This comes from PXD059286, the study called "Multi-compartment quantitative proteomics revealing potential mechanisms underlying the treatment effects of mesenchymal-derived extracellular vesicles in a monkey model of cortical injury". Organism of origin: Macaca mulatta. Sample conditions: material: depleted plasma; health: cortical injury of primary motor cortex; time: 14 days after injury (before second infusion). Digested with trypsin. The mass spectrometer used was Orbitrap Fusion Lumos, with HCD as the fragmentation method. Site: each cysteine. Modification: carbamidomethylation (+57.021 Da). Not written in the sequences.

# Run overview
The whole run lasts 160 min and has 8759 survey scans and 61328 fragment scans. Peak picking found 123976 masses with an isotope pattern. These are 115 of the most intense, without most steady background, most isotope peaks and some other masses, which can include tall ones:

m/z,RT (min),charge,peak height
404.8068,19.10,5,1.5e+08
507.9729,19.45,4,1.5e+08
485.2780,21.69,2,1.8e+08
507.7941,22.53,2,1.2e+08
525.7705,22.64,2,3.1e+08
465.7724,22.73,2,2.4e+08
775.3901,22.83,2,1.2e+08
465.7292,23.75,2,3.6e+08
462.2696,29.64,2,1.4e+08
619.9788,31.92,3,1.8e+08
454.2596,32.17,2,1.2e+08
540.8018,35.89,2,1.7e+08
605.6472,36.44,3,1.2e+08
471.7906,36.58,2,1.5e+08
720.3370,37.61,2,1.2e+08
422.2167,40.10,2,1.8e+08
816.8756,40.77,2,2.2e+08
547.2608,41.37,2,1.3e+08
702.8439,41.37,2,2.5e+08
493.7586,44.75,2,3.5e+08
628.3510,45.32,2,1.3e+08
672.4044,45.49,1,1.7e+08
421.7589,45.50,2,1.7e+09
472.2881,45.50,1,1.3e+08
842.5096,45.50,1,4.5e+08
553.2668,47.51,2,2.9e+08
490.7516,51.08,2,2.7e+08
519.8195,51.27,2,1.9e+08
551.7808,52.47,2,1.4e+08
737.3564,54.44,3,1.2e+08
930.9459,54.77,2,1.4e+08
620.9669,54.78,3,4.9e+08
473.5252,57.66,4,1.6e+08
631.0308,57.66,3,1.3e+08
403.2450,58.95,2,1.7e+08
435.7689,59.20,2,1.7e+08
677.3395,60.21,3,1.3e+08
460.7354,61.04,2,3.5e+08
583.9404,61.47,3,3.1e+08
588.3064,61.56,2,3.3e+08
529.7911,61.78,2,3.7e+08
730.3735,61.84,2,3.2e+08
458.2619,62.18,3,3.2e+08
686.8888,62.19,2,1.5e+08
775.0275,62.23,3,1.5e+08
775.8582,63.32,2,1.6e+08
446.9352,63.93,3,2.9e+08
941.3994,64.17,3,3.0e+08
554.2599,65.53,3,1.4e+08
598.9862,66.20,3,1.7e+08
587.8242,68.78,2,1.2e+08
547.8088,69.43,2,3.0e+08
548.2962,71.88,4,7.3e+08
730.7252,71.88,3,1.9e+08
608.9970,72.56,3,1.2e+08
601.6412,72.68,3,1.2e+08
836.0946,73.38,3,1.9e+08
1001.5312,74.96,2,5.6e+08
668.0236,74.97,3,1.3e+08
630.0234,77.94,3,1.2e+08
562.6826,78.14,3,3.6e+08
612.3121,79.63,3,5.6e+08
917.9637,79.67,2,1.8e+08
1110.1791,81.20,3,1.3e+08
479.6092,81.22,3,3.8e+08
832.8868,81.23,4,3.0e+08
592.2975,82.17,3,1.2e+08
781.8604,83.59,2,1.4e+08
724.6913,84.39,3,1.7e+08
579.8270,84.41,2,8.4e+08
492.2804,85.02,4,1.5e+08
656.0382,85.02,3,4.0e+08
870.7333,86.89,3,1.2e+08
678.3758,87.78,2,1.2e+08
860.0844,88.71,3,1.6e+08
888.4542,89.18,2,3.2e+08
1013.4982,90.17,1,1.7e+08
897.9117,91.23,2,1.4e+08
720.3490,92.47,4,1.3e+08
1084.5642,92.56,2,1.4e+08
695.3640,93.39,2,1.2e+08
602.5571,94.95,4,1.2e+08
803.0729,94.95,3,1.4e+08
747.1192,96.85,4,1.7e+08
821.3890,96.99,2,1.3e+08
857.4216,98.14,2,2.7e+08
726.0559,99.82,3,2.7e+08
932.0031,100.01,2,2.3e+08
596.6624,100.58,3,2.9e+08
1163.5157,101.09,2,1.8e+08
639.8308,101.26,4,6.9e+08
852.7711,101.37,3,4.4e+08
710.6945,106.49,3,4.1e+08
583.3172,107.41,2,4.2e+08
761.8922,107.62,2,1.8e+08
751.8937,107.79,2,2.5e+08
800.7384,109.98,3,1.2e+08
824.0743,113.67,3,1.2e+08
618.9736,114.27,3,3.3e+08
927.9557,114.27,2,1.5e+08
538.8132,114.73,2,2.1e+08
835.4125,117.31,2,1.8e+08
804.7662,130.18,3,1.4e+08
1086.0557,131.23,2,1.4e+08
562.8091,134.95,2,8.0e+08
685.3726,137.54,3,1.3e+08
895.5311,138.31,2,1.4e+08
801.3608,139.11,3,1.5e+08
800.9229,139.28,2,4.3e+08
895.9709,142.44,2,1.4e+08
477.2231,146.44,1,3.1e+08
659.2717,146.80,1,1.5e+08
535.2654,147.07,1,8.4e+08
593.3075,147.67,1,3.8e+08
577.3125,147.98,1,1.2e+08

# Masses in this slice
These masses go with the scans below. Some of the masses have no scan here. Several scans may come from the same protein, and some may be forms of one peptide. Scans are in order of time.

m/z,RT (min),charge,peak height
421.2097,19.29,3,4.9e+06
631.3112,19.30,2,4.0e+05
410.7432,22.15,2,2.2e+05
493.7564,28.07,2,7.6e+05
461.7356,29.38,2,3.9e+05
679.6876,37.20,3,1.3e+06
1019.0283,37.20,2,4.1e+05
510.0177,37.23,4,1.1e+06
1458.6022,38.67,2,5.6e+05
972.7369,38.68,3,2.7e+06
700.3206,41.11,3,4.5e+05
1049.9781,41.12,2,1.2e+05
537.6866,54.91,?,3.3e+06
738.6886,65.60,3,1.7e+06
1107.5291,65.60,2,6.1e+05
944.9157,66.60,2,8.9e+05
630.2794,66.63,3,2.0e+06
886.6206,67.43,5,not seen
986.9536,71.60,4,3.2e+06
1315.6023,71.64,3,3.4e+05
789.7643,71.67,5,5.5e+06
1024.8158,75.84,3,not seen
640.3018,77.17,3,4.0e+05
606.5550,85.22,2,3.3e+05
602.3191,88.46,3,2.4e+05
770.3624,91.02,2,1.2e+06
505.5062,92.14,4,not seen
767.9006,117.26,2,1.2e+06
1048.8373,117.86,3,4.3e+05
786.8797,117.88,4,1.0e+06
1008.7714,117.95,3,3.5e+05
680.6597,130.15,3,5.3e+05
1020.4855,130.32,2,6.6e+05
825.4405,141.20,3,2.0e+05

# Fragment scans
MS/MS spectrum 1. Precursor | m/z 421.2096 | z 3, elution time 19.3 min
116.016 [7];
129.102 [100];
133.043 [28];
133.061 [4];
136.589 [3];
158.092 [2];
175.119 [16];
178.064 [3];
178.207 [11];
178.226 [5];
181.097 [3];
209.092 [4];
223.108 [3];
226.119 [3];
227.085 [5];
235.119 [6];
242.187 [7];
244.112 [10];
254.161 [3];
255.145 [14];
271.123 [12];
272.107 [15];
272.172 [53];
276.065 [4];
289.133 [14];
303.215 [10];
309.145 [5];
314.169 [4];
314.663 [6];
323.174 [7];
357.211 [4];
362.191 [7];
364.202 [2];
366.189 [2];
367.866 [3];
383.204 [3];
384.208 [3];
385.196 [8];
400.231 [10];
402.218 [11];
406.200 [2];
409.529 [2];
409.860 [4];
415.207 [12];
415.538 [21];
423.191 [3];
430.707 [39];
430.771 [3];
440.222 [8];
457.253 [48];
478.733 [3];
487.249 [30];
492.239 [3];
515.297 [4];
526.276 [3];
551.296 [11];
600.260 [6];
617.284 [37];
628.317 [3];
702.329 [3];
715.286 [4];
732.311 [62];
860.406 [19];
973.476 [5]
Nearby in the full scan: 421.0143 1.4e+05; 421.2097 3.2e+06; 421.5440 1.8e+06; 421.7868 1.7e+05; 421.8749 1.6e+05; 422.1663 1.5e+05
Assignment: CKIKDCGQPR
Conf.: 99%
Protein: Complement C1r subcomponent (C1R, F7DNJ5)
Annotation: 732.31 y6 | 272.17 y2 | 457.25 y4 | 430.71 y7^2 | 617.28 y5 | 487.25 y8^2 | 133.04 a1 | 415.54 precursor-NH3^3 | 860.41 y7 | 175.12 y1 | 272.11 b2-NH3 | 289.13 b2 | 255.15 y2-NH3 | 415.21 precursor-H2O^3 | 271.12 b2-H2O | 402.22 b3 | 551.30 y9^2 | 400.23 y3 | 440.22 y4-NH3 | 242.19 internal KI | 323.17 b5^2 | 314.66 b5-NH3^2 | 600.26 y5-NH3 | 309.15 y5^2 | 715.29 y6-NH3 | 357.21 internal IKD | 276.07 internal DC | 314.17 b5-H2O^2 | 384.21 b3-H2O | 383.20 y3-NH3 | 136.59 y2^2 | 423.19 b7-NH3^2 | 478.73 y8-NH3^2 | 254.16 y2-H2O | 367.87 y9^3 | 226.12 internal QP | 628.32 b5-NH3 | 158.09 y1-NH3

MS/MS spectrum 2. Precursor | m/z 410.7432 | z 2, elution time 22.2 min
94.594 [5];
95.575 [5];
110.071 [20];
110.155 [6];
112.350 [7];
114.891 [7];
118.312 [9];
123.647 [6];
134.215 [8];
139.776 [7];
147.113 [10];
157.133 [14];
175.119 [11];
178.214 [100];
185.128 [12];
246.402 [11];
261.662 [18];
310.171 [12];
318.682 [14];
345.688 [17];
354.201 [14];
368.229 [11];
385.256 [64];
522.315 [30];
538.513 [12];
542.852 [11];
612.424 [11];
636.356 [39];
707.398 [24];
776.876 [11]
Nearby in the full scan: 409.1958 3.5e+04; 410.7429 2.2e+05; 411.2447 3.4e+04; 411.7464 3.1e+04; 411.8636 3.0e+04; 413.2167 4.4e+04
Assignment: LANHPIR
Conf.: 99%
Protein: Complement C1r subcomponent (C1R, F7DNJ5)
Annotation: 385.26 y3 | 636.36 y5 | 522.32 y4 | 707.40 y6 | 110.07 H immonium | 261.66 y4^2 | 345.69 y6-NH3^2 | 318.68 y5^2 | 157.13 a2 | 354.20 y6^2 | 310.17 y5-NH3^2 | 185.13 b2 | 175.12 y1 | 368.23 y3-NH3

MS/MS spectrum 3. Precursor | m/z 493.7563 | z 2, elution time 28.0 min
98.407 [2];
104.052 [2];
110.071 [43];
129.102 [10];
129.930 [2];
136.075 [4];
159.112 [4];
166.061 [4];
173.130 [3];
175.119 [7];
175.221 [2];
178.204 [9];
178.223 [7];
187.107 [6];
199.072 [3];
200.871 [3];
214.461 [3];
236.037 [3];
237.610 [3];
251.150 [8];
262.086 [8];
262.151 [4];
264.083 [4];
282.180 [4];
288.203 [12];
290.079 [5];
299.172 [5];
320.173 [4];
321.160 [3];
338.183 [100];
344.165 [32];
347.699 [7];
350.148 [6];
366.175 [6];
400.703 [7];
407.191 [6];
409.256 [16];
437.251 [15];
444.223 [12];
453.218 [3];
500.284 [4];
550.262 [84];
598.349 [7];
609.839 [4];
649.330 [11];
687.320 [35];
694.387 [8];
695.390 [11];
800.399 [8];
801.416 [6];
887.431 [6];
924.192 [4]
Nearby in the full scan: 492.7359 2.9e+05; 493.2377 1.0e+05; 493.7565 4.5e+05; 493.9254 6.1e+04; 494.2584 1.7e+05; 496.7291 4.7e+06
Assignment: VSIHPDYR
Conf.: 99%
Protein: Complement C1r subcomponent (C1R, F7DNJ5)
Annotation: 338.18 y2 | 550.26 y4 | 110.07 H immonium | 687.32 y5 | 344.17 y5^2 | 409.26 a4 | 437.25 b4 | 444.22 y7^2 | 649.33 b6 | 251.15 internal IH | 800.40 y6 | 175.12 y1 | 400.70 y6^2 | 887.43 y7 | 350.15 internal HPD | 187.11 b2 | 320.17 y2-H2O | 282.18 b3-H2O | 136.08 Y immonium | 159.11 a2 | 321.16 y2-NH3

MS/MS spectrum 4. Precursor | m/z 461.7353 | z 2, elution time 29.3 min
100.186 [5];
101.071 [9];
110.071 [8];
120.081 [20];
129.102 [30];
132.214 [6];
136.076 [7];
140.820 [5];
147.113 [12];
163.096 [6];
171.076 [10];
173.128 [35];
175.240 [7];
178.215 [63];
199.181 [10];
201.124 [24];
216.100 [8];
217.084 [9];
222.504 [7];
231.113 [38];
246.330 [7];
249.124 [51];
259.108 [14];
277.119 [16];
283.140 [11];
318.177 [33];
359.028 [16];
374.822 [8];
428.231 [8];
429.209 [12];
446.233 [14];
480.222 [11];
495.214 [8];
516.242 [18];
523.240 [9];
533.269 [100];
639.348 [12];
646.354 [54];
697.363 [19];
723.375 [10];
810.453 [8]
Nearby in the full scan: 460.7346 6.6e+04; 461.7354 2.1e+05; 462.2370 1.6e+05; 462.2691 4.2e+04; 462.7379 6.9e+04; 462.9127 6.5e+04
Assignment: EFLSQGNK
Conf.: 99%
Protein: Complement C1r subcomponent (C1R, F7DNJ5)
Annotation: 533.27 y5 | 646.35 y6 | 249.12 a2 | 173.13 internal LS-CO | 318.18 y3 | 129.10 y1-H2O | 201.12 internal LS | 120.08 F immonium | 516.24 y5-NH3 | 277.12 b2 | 446.23 y4 | 259.11 b2-H2O | 429.21 y4-NH3 | 147.11 y1 | 101.07 Q immonium | 216.10 internal SQ

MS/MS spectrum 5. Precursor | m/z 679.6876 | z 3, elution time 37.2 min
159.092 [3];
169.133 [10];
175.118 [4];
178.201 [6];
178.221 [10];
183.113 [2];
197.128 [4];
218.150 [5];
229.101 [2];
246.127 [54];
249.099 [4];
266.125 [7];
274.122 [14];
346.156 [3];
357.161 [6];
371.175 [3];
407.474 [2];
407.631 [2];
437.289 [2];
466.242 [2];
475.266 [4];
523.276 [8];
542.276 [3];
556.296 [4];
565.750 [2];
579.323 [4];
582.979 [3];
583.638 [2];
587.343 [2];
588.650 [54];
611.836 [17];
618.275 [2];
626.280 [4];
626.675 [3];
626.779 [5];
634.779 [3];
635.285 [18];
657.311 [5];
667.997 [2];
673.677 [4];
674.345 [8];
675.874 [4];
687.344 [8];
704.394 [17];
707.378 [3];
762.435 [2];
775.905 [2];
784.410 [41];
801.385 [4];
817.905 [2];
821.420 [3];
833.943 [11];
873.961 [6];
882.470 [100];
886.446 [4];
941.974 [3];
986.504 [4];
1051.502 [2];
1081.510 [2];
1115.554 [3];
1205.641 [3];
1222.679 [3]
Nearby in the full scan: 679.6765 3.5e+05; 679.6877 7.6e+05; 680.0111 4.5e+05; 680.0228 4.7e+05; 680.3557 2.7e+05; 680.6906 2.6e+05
Assignment: CLPVCGKPVNPVEQRQR
Conf.: 99%
Protein: Complement C1r subcomponent (C1R, F7DNJ5)
Annotation: 882.47 y15^2 | 246.13 a2 | 588.65 y15^3 | 784.41 y13^2 | 704.39 y12^2 | 611.84 y10^2 | 274.12 b2 | 833.94 y14^2 | 169.13 internal PV-CO | 873.96 y15-NH3^2 | 357.16 internal PVC | 556.30 y14^3 | 197.13 internal PV | 175.12 y1 | 673.68 precursor-H2O^3 | 371.18 b3 | 542.28 internal PVCGK | 1205.64 y10-NH3 | 346.16 internal CGK | 587.34 y4
Probable co-eluting peptide: HQTVLQNTEGKNPDAWAK, 3+, precursor 679.68. Ions: 218.15 y2 | 266.13 b2 | 466.24 b4 | 475.27 y4 | 579.32 b5 | 687.34 y6 | 801.39 y7 | 986.50 y9 | 1115.55 y10

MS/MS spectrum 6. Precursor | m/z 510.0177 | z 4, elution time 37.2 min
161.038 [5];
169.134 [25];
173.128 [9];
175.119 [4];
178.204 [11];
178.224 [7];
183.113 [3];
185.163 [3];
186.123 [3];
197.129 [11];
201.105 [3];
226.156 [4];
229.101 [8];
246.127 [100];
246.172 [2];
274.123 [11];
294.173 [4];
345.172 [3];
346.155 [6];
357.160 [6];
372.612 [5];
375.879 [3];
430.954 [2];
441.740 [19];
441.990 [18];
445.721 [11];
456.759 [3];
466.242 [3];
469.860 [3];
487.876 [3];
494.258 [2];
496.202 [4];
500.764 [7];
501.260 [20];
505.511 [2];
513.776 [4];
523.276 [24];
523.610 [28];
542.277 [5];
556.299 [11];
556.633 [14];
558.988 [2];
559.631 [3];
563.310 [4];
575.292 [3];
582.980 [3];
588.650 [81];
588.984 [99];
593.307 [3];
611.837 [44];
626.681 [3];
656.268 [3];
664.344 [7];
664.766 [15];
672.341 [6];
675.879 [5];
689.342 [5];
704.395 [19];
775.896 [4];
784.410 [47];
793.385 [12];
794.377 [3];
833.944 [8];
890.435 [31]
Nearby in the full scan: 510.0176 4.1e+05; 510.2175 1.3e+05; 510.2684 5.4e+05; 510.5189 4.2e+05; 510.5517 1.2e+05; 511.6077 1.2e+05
The same neutral mass as scan 5, at another charge and at about the same time. Shared peaks include that scan's b2, y1, y10^2, y12^2, y13^2, y14^2, y14^3 and y15^3.
Assignment: CLPVCGKPVNPVEQRQR
Conf.: 99%
Protein: Complement C1r subcomponent (C1R, F7DNJ5)
Annotation: 246.13 a2 | 588.98 y15^3 isotope | 588.65 y15^3 | 784.41 y13^2 | 611.84 y10^2 | 523.61 y13^3 isotope | 169.13 internal PV-CO | 523.28 y13^3 | 704.40 y12^2 | 441.74 y15^4 | 441.99 y15^4 isotope | 556.63 y14^3 isotope | 556.30 y14^3 | 197.13 internal PV | 274.12 b2 | 833.94 y14^2 | 346.16 internal CGK | 357.16 internal PVC | 675.88 y11^2 | 542.28 internal PVCGK | 294.17 y4^2 | 513.78 y8^2 | 775.90 y13-NH3^2 | 563.31 y9^2 | 226.16 internal KP | 175.12 y1 | 456.76 y7^2 | 375.88 y9^3 | 186.12 internal GK | 505.51 precursor-H2O^4

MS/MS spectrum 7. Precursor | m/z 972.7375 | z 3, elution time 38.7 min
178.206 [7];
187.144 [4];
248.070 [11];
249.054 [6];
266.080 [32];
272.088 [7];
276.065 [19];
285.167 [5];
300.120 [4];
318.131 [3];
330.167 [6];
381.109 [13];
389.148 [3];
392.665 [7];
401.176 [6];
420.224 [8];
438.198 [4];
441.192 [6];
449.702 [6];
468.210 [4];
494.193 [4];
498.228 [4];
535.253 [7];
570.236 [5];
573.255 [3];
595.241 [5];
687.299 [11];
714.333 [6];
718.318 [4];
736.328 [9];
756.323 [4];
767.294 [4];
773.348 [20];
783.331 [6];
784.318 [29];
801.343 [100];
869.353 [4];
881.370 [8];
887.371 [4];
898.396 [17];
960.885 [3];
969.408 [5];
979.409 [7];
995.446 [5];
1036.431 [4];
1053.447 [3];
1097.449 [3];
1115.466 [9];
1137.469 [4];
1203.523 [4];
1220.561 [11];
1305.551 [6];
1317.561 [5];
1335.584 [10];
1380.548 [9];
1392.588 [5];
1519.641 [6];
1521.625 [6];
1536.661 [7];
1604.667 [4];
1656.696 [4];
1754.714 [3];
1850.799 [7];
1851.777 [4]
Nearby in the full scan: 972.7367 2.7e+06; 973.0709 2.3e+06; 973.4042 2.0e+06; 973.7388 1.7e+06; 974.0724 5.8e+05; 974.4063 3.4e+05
Assignment: QRQCNNPPPQN(deam)GGSPCSGPASETLDCS
Conf.: 98%
Protein: Complement component C8 beta chain (C8B, A0A1D5RJJ1)
Annotation: 801.34 b6 | 266.08 y2 | 784.32 b6-NH3 | 773.35 a6 | 276.07 internal DC | 898.40 b7 | 381.11 y3 | 248.07 y2-H2O | 1220.56 b10 | 687.30 b5 | 1335.58 b11 | 1380.55 y13 | 881.37 b7-NH3 | 420.22 internal PPPQ | 1536.66 b14 | 535.25 internal PPPQN(deam) | 979.41 y9 | 392.67 b6-NH3^2 | 783.33 b6-H2O | 401.18 b6^2 | 1519.64 b14-NH3 | 330.17 internal TLD | 441.19 b7-NH3^2 | 449.70 b7^2 | 995.45 b8 | 969.41 b18^2 | 595.24 y5 | 570.24 internal PCSGPA | 285.17 b2 | 300.12 internal SET-H2O | 438.20 internal PPQN(deam) | 498.23 b8^2 | 494.19 y4 | 1036.43 y10 | 1203.52 b10-NH3 | 318.13 internal SET | 573.26 b4 | 1053.45 b20^2 | 960.89 b18-NH3^2 | 389.15 internal LDC

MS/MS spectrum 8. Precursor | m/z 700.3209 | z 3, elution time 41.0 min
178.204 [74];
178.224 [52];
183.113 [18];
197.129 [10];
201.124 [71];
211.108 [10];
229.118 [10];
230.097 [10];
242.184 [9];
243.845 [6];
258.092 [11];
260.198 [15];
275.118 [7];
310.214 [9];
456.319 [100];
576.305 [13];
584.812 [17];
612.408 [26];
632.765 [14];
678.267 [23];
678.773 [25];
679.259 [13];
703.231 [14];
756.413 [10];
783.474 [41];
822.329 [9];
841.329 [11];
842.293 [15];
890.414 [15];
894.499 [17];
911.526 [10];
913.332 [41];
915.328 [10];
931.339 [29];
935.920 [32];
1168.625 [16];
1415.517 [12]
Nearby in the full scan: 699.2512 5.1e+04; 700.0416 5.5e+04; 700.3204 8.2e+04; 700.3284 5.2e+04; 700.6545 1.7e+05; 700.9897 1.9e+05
Assignment: EVSSCHCAPCQGNGVPVLK
Conf.: 90%
Protein: Complement component C8 beta chain (C8B, A0A1D5RJJ1)
Annotation: 456.32 y4 | 201.12 a2 | 913.33 b8-H2O | 783.47 y8 | 935.92 y17^2 | 931.34 b8 | 612.41 y6 | 584.81 y11^2 | 894.50 y9-NH3 | 1168.63 y11 | 260.20 y2 | 842.29 b7-H2O | 576.31 y11-NH3^2 | 258.09 internal PC | 229.12 b2 | 230.10 internal PC-CO | 211.11 b2-H2O | 911.53 y9 | 197.13 internal VP | 310.21 internal PVL | 822.33 b15^2

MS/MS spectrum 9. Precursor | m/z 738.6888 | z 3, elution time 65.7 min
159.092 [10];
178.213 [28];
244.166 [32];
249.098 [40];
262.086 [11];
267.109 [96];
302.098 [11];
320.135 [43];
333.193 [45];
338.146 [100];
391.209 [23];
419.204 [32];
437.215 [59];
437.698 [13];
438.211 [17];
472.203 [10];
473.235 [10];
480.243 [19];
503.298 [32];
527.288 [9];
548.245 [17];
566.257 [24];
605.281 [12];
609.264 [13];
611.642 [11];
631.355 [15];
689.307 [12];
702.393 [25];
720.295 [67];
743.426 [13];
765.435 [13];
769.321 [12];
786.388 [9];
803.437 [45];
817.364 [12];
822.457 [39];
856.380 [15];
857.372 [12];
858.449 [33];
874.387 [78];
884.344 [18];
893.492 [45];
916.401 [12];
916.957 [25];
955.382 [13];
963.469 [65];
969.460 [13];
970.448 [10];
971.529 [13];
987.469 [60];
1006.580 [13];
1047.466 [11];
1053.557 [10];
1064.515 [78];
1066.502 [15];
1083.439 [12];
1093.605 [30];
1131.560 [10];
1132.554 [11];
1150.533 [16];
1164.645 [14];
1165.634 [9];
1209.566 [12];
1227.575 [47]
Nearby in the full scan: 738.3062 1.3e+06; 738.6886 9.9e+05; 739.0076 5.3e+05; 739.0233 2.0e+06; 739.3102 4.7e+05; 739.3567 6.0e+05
Assignment: AGSKESEQGLYTCTAQGIWK
Conf.: 99%
Protein: Complement C1r subcomponent (C1R, F7DNJ5)
Annotation: 874.39 b9 | 1064.52 y9 | 963.47 y8 | 987.47 b10 | 1227.58 y10 | 333.19 y2 | 803.44 y7 | 503.30 y4 | 702.39 y6 | 1150.53 b11 | 856.38 b16^2 | 631.36 y5 | 969.46 b10-H2O | 437.70 b9^2 | 1209.57 y10-H2O | 605.28 y10-H2O^2 | 689.31 b7 | 817.36 b8 | 970.45 b10-NH3 | 473.24 b5 | 159.09 W immonium
Probable co-eluting peptide: KCSYTEDAQCIDGTIEVPK, 3+, precursor 738.67. Ions: 244.17 y2 | 743.43 y7 | 769.32 b6 | 858.45 y8 | 884.34 b7 | 955.38 b8 | 1083.44 b9 | 1131.56 y10

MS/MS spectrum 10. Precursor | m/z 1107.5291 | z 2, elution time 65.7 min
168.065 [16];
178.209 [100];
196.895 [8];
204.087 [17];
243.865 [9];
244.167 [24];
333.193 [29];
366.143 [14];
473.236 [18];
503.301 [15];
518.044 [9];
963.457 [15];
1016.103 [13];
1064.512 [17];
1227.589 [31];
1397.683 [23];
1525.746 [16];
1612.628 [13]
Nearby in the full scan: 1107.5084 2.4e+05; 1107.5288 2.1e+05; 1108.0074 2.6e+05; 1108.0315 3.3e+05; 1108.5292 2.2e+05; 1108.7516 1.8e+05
Same neutral mass as scan 9, in a different charge state and at about the same time. Recurring here: that scan's b5, y2, y4, y8, y9 and y10.
Assignment: AGSKESEQGLYTCTAQGIWK
Conf.: 90%
Protein: Complement C1r subcomponent (C1R, F7DNJ5)
Annotation: 1227.59 y10 | 333.19 y2 | 1397.68 y12 | 473.24 b5 | 1064.51 y9 | 1525.75 y13 | 963.46 y8 | 503.30 y4

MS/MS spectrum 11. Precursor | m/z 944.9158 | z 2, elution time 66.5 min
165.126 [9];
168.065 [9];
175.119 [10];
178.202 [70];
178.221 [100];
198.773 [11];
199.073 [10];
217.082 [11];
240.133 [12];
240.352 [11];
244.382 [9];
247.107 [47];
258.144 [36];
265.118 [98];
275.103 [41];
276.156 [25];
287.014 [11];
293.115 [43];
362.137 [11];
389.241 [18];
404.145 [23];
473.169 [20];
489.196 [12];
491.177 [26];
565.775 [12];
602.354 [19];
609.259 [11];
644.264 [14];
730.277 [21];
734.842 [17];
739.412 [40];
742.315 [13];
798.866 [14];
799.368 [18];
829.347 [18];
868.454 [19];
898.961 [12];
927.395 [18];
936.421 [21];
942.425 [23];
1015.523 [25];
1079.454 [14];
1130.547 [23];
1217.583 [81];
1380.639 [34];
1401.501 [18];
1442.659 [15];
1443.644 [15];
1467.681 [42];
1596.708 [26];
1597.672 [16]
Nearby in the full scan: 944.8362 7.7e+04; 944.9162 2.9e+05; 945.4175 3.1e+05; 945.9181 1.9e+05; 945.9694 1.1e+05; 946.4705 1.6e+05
Assignment: EYESYSDFEHNVIEK
Conf.: 99%
Protein: Complement component C8 beta chain (C8B, A0A1D5RJJ1)
Annotation: 265.12 a2 | 1217.58 y10 | 293.12 b2 | 1467.68 y12 | 275.10 b2-H2O | 739.41 y6 | 258.14 y2-H2O | 1380.64 y11 | 491.18 b4-H2O | 1596.71 y13 | 1015.52 y8 | 276.16 y2 | 1130.55 y9 | 404.15 b3-H2O | 868.45 y7 | 602.35 y5 | 799.37 y13^2 isotope | 389.24 y3 | 798.87 y13^2 | 565.78 y9^2 | 217.08 internal ES | 199.07 internal ES-H2O

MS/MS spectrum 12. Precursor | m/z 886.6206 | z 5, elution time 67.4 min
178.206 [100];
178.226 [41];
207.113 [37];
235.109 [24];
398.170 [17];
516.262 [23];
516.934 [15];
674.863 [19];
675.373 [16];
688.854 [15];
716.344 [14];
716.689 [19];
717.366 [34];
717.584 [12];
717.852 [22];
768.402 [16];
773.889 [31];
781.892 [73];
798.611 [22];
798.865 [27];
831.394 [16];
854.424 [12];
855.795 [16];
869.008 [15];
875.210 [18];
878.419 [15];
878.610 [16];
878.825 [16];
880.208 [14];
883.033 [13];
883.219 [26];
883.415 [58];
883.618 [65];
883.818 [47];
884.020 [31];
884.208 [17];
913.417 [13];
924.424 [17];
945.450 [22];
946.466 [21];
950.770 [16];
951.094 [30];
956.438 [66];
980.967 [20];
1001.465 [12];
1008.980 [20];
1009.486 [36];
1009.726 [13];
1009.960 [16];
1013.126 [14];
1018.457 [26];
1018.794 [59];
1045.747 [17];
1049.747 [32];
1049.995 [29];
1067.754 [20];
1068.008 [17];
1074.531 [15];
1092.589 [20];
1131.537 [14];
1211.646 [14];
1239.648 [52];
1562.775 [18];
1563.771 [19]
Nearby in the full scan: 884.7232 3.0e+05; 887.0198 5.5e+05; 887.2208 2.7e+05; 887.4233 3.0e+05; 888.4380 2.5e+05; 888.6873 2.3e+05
Assignment: YAYLLRPSQFHGEPCNFSDKEVEDCVTNRPCRTQVR
Conf.: 90%
Protein: Complement component C8 beta chain (C8B, A0A1D5RJJ1)
Annotation: 781.89 b13^2 | 956.44 y23^3 | 883.62 precursor-NH3^5 2nd isotope | 1018.79 y25^3 isotope | 883.42 precursor-NH3^5 isotope | 1239.65 b10 | 883.82 precursor-NH3^5 3rd isotope | 207.11 a2 | 717.37 b12^2 | 773.89 y12^2 | 1018.46 y25^3 | 883.22 precursor-NH3^5 | 235.11 b2 | 516.26 y12^3 | 945.45 y15^2 | 1092.59 b9 | 1563.77 b13 isotope | 1562.78 b13 | 398.17 b3 | 1009.96 y16^2 | 831.39 y13^2 | 688.85 b11^2 | 716.34 y17^3 | 1131.54 y18^2 | 883.03 precursor-H2O^5 | 1001.47 y16-NH3^2

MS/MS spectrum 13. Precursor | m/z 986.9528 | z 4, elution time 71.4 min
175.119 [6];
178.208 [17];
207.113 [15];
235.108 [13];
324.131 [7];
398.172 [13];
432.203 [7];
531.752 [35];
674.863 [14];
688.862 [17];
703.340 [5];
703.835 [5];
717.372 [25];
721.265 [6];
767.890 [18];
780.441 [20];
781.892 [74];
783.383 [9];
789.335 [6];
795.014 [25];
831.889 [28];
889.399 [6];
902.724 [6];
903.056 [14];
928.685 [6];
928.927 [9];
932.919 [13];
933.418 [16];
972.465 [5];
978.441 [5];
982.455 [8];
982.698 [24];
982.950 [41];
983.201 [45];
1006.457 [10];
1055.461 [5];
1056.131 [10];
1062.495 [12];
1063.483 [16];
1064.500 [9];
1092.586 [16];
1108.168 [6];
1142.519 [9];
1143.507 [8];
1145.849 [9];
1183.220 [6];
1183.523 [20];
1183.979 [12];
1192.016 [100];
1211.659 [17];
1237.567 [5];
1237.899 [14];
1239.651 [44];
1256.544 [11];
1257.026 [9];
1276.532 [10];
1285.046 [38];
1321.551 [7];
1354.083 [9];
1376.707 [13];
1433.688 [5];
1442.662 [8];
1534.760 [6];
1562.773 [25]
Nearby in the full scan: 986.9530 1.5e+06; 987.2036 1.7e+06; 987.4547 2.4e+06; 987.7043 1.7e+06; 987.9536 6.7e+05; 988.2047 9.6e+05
Against scan 12, this peptide measures about 484.28 Da lighter. The peaks in common include scan 12's b2, b3, b9, b10, b11^2, b12^2, b13 and b13^2. Shifted by that mass, divided by the ion's charge: that scan's y12^2 to 531.75 (y8^2 here), y18^2 to 889.40 (y14^2 here), y23^3 to 795.01 (y19^3 here).
Assignment: YAYLLRPSQFHGEPCNFSDKEVEDCVTNRPCR
Conf.: 99%
Protein: Complement component C8 beta chain (C8B, A0A1D5RJJ1)
Annotation: 1192.02 y19^2 | 781.89 b13^2 | 983.20 precursor-NH3^4 2nd isotope | 1239.65 b10 | 982.95 precursor-NH3^4 isotope | 1285.05 y21^2 | 531.75 y8^2 | 831.89 y13^2 | 1562.77 b13 | 795.01 y19^3 | 717.37 b12^2 | 982.70 precursor-NH3^4 | 780.44 b6 | 688.86 b11^2 | 1211.66 a10 | 1063.48 y17^2 | 1092.59 b9 | 933.42 y15^2 isotope | 207.11 a2 | 1237.90 y30^3 isotope | 903.06 y22^3 isotope | 398.17 b3 | 235.11 b2 | 1376.71 b11 | 932.92 y15^2 | 1062.50 y8 | 1256.54 y20^2 | 1006.46 y16^2 | 1276.53 y21-NH3^2 | 982.46 precursor-H2O^4 | 432.20 y3 | 324.13 internal HGE | 902.72 y22^3 | 889.40 y14^2 | 175.12 y1 | 1183.22 y29^3 | 721.27 internal PCNFSD | 1237.57 y30^3

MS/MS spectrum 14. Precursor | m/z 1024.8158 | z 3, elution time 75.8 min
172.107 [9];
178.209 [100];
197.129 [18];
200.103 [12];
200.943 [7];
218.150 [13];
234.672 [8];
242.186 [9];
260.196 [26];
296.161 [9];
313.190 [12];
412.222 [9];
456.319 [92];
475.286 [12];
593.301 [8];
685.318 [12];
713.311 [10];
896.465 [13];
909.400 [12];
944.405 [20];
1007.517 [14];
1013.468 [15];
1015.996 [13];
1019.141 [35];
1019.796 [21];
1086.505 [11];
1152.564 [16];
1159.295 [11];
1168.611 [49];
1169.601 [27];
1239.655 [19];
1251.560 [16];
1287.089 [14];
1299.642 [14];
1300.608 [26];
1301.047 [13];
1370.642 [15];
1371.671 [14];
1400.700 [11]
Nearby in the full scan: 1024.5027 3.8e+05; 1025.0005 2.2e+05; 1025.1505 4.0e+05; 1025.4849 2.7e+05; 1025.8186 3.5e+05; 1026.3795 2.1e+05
Compared with scan 8, this peptide measures about 973.48 Da heavier. Recurring here: scan 8's y2, y4 and y11.
Assignment: QALEEFQKEVSSCHCAPCQGNGVPVLK
Conf.: 60%
Also possible: something else (prob. 40%)
Protein: Complement component C8 beta chain (C8B, A0A1D5RJJ1), if the peptide is right
Annotation: 456.32 y4 | 1168.61 y11 | 1019.14 precursor-NH3^3 | 260.20 y2 | 944.41 b16-NH3^2 | 1239.66 y12 | 313.19 b3 | 200.10 b2 | 1086.51 b9-NH3 | 172.11 a2 | 242.19 y2-H2O | 296.16 b3-NH3 | 593.30 b10-NH3^2

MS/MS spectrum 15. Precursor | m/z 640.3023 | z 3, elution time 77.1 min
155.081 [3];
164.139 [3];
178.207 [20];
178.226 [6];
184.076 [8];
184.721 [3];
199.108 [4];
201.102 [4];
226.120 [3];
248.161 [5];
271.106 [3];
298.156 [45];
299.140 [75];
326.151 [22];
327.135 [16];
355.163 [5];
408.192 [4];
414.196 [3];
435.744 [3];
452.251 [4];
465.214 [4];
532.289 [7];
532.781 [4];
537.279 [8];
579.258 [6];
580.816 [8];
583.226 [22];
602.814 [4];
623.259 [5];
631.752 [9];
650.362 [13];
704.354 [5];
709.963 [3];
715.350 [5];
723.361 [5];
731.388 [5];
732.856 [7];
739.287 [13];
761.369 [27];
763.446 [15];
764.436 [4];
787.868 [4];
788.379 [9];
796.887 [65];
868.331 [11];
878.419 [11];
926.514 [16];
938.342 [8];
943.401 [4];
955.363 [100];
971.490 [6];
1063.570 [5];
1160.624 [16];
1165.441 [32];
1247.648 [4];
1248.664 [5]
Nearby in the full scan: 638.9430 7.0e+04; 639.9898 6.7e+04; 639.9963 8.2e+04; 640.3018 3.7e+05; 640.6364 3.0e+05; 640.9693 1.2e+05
Assignment: YYAGGCSPHYILNTRF
Conf.: 99%
Protein: Complement component C8 beta chain (C8B, A0A1D5RJJ1)
Annotation: 299.14 a2 | 796.89 y14^2 | 761.37 y13^2 | 327.14 b2 | 1160.62 y9 | 926.51 y7 | 763.45 y6 | 650.36 y5 | 878.42 y15^2 | 788.38 y14-NH3^2 | 537.28 y4 | 580.82 y9^2 | 532.29 y8^2 | 732.86 y12^2 | 704.35 y11^2 | 1063.57 y8 | 1247.65 y10

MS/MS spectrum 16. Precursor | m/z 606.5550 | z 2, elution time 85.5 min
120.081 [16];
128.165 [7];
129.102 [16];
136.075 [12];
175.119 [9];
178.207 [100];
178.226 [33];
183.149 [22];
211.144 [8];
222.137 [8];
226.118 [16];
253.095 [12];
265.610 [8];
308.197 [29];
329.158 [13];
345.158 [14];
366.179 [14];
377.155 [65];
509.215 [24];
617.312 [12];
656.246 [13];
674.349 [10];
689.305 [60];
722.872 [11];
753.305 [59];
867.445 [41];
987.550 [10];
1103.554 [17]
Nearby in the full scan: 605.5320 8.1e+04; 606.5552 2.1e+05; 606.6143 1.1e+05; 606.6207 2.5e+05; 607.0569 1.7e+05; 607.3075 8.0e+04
Assignment: none found

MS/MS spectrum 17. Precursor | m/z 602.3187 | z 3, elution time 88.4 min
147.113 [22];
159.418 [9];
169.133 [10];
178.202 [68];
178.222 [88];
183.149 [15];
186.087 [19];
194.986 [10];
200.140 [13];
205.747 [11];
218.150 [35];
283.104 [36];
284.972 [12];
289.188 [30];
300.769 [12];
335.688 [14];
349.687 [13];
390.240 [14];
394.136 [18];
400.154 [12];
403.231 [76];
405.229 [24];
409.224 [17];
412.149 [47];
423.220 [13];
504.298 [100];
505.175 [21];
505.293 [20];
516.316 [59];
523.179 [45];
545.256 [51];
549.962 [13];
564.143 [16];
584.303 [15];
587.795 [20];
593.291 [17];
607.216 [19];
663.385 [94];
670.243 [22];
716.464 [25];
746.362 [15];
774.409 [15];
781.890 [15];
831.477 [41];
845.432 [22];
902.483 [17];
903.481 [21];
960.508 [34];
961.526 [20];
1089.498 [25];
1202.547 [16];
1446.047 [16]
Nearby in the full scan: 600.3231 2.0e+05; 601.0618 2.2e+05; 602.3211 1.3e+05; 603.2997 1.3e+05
Assignment: NKRDTMVEDLVVMVR
Conf.: 99%
Protein: Complement component C8 beta chain (C8B, A0A1D5RJJ1)
Annotation: 504.30 y4 | 545.26 b9^2 | 831.48 y7 | 1089.50 b9 | 405.23 y3 | 845.43 b7 | 746.36 b6 | 423.22 b7^2

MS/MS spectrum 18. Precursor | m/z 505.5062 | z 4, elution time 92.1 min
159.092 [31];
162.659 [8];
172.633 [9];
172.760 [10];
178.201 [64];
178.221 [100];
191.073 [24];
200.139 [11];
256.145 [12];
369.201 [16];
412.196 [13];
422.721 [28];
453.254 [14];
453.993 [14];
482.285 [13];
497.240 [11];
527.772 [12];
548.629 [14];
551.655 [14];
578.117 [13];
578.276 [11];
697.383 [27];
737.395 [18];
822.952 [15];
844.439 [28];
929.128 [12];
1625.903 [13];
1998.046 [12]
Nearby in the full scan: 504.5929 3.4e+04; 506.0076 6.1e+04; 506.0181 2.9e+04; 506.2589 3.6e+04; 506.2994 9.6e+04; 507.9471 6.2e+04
Assignment: AKM(ox)GNFPWQVFTNIHGR
Conf.: 90%
Protein: Complement C1r subcomponent (C1R, F7DNJ5)
Annotation: 159.09 W immonium | 844.44 y7 | 422.72 y7^2 | 697.38 y6 | 369.20 y3 | 482.29 y4 | 412.20 internal PWQ | 527.77 y9-NH3^2 | 200.14 b2

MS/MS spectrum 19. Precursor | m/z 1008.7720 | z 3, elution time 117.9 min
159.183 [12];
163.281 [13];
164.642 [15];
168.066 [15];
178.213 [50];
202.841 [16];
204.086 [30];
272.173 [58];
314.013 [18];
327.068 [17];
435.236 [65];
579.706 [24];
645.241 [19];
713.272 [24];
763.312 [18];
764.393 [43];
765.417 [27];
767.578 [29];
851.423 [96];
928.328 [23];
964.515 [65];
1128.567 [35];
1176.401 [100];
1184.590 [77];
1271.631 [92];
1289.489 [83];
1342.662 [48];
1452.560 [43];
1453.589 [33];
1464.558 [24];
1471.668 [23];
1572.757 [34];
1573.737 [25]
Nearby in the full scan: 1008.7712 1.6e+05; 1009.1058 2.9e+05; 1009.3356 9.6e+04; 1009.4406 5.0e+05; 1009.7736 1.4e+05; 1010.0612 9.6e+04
Assignment: HSCQAECSSELYTEASGYISSLEYPR
Conf.: 90%
Protein: Complement C1r subcomponent (C1R, F7DNJ5)
Annotation: 1176.40 b10 | 851.42 y7 | 1271.63 y11 | 1289.49 b11 | 1184.59 y10 | 964.52 y8 | 435.24 y3 | 272.17 y2 | 1342.66 y12 | 764.39 y6 | 1452.56 b12 | 1572.76 y14 | 579.71 b10-H2O^2 | 713.27 b6 | 645.24 b11^2

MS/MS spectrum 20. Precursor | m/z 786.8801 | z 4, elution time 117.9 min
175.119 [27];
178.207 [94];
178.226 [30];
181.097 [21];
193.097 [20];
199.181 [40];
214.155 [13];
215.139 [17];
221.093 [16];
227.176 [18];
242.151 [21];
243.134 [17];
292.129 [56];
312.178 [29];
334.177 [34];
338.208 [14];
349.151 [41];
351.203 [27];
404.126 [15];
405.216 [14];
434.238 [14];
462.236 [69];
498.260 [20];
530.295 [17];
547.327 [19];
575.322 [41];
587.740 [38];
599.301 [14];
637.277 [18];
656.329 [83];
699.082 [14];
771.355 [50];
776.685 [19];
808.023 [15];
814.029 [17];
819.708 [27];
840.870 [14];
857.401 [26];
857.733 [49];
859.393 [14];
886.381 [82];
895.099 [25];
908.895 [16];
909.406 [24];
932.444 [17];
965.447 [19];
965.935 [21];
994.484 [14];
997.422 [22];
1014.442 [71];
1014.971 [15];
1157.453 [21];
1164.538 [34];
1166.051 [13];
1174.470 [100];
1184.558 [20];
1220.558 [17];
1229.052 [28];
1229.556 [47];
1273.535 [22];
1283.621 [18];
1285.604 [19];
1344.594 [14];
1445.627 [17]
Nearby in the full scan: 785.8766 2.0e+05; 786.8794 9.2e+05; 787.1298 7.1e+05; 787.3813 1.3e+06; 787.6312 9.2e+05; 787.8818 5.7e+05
Assignment: LGYQLIEGNQVLHSFTAVCQDDGTWHR
Conf.: 99%
Protein: Complement C1r subcomponent (C1R, F7DNJ5)
Annotation: 1174.47 y9 | 656.33 y5 | 886.38 y7 | 1014.44 y8 | 462.24 b4 | 292.13 internal YQ | 771.36 y6 | 857.73 y22^3 isotope | 1229.56 y21^2 isotope | 575.32 b5 | 349.15 internal GYQ | 199.18 internal LI-CO | 587.74 y9^2 | 334.18 b3 | 1164.54 y20^2 | 312.18 y2 | 1229.05 y21^2 | 175.12 y1 | 819.71 y21^3 | 857.40 y22^3 | 895.10 y23^3 | 997.42 y8-NH3 | 1273.54 y10 | 242.15 internal QL | 1157.45 y9-NH3 | 193.10 internal GY-CO | 498.26 y3 | 1285.60 y22^2 | 965.45 y16^2 | 547.33 a5 | 776.69 y20^3 | 637.28 y10^2 | 227.18 internal LI | 1220.56 y21-NH3^2 | 243.13 internal IE | 1445.63 y12 | 215.14 internal IE-CO | 908.90 y15^2 | 221.09 internal GY | 1014.97 y17^2 | 404.13 internal CQD | 434.24 a4 | 1344.59 y11 | 599.30 y4 | 405.22 internal YQL | 214.16 internal QL-CO

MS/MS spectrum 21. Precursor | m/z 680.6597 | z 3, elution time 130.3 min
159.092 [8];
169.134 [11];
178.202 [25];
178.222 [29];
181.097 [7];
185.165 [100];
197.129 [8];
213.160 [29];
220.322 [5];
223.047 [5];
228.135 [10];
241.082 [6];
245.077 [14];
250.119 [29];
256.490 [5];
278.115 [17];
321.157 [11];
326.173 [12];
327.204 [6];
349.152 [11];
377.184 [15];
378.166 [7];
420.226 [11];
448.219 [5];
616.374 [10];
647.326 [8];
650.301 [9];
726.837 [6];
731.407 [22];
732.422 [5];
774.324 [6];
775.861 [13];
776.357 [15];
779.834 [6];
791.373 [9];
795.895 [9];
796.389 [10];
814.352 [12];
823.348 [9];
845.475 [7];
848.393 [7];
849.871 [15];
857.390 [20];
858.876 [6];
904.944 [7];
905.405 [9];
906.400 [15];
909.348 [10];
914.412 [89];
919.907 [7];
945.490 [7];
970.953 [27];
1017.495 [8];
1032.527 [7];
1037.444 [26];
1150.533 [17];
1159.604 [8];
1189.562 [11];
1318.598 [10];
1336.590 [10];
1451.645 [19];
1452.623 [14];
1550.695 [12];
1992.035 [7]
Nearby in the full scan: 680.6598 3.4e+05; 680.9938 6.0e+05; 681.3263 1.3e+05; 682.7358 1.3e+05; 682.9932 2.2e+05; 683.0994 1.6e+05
Assignment: VLNYVDWIKKEMEEED
Conf.: 99%
Protein: Complement C1r subcomponent (C1R, F7DNJ5)
Annotation: 185.17 a2 | 914.41 y14^2 | 250.12 internal NY-CO | 213.16 b2 | 970.95 y15^2 | 1037.44 y8 | 857.39 y13^2 | 1451.65 y11 | 1150.53 y9 | 278.12 internal NY | 377.18 internal NYV | 776.36 y12^2 isotope | 245.08 y2-H2O | 775.86 y12^2 | 1550.70 y12 | 1336.59 y10 | 1318.60 y10-H2O | 909.35 y7 | 228.14 internal LN | 905.41 y14-H2O^2 | 159.09 W immonium | 848.39 y13-H2O^2 | 378.17 internal YVD | 327.20 b3

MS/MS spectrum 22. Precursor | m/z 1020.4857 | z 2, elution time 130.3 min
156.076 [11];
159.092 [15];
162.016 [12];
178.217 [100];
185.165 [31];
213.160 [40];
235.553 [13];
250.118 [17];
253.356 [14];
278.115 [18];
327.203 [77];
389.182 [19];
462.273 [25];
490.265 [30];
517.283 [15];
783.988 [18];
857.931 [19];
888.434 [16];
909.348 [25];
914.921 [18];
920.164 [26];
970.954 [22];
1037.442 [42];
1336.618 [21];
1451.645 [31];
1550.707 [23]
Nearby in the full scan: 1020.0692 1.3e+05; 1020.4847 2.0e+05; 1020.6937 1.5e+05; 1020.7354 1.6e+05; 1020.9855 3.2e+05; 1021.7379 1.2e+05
The same neutral mass as scan 21, in a different charge state and at about the same time. Shared peaks include scan 21's b2, b3, y7, y8, y10, y11, y12 and y15^2.
Assignment: VLNYVDWIKKEMEEED
Conf.: 99%
Protein: Complement C1r subcomponent (C1R, F7DNJ5)
Annotation: 327.20 b3 | 1037.44 y8 | 213.16 b2 | 185.17 a2 | 1451.65 y11 | 490.27 b4 | 462.27 a4 | 909.35 y7 | 1550.71 y12 | 970.95 y15^2 | 1336.62 y10 | 278.12 internal NY | 250.12 internal NY-CO | 517.28 internal KKEM | 159.09 W immonium

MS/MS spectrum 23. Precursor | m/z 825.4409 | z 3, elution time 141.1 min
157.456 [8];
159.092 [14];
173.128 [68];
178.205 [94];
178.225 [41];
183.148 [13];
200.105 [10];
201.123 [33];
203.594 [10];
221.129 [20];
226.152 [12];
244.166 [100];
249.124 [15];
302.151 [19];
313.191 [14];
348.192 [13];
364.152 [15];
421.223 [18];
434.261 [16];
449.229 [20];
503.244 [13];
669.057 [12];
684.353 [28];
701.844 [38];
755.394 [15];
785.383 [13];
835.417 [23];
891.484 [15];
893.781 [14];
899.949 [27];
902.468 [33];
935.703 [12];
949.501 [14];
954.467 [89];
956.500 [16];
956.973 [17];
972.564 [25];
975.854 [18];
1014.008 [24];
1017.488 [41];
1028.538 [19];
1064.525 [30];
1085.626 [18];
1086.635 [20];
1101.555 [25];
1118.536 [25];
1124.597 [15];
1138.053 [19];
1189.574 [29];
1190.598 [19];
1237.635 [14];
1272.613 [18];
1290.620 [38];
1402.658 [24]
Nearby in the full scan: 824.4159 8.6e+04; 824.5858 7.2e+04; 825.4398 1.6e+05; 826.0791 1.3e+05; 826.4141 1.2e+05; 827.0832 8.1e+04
Assignment: IKVEPLYELVTATDFAYSSTVK
Conf.: 99%
Protein: Complement component C8 beta chain (C8B, A0A1D5RJJ1)
Annotation: 1017.49 y9 | 1290.62 y12 | 902.47 y8 | 1189.57 y11 | 684.35 y6 | 1118.54 y10 | 1086.64 b9 isotope | 1272.61 y12-H2O | 1085.63 b9 | 434.26 y4 | 755.39 y7 | 364.15 internal TDF

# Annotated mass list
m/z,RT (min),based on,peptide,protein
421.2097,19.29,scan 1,CKIKDCGQPR,C1R
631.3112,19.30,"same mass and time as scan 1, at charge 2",CKIKDCGQPR,C1R
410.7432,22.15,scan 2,LANHPIR,C1R
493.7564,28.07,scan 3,VSIHPDYR,C1R
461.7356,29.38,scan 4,EFLSQGNK,C1R
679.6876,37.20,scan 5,CLPVCGKPVNPVEQRQR,C1R
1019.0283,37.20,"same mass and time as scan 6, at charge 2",CLPVCGKPVNPVEQRQR,C1R
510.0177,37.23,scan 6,CLPVCGKPVNPVEQRQR,C1R
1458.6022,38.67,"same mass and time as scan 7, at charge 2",QRQCNNPPPQN(deam)GGSPCSGPASETLDCS,C8B
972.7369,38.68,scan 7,QRQCNNPPPQN(deam)GGSPCSGPASETLDCS,C8B
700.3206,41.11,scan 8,EVSSCHCAPCQGNGVPVLK,C8B
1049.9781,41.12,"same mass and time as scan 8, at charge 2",EVSSCHCAPCQGNGVPVLK,C8B
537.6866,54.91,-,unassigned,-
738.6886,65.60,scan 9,AGSKESEQGLYTCTAQGIWK,C1R
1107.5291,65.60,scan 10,AGSKESEQGLYTCTAQGIWK,C1R
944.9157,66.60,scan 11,EYESYSDFEHNVIEK,C8B
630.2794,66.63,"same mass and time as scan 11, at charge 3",EYESYSDFEHNVIEK,C8B
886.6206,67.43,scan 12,YAYLLRPSQFHGEPCNFSDKEVEDCVTNRPCRTQVR,C8B
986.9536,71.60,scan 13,YAYLLRPSQFHGEPCNFSDKEVEDCVTNRPCR,C8B
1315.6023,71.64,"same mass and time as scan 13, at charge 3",YAYLLRPSQFHGEPCNFSDKEVEDCVTNRPCR,C8B
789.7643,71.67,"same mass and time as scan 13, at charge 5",YAYLLRPSQFHGEPCNFSDKEVEDCVTNRPCR,C8B
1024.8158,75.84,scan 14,QALEEFQKEVSSCHCAPCQGNGVPVLK (uncertain),"C8B, if the peptide is right"
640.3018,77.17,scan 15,YYAGGCSPHYILNTRF,C8B
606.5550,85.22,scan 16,unassigned,-
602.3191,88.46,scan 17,NKRDTMVEDLVVMVR,C8B
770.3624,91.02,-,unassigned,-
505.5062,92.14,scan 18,AKM(ox)GNFPWQVFTNIHGR,C1R
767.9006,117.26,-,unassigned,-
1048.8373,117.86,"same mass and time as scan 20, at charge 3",LGYQLIEGNQVLHSFTAVCQDDGTWHR,C1R
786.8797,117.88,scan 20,LGYQLIEGNQVLHSFTAVCQDDGTWHR,C1R
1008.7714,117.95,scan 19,HSCQAECSSELYTEASGYISSLEYPR,C1R
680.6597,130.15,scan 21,VLNYVDWIKKEMEEED,C1R
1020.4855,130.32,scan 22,VLNYVDWIKKEMEEED,C1R
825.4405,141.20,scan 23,IKVEPLYELVTATDFAYSSTVK,C8B

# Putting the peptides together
- Scans 1, 2, 3, 4, 5, 6, 9, 10, 18, 19, 20, 21 and 22: 10 peptides of Complement C1r subcomponent (C1R, F7DNJ5). These scans cover residues 107-114, 190-215, 343-369, 374-383, 420-439, 450-466, 473-489, 535-541, 543-550 and 693-708 of its 708 residues.
- Scans 7, 8, 11, 12, 13, 15, 17 and 23: 8 peptides of Complement component C8 beta chain (C8B, A0A1D5RJJ1). These scans cover residues 86-121, 195-210, 233-247, 414-428, 465-486, 499-517 and 565-591 of its 591 residues. Scan 14 may belong here too.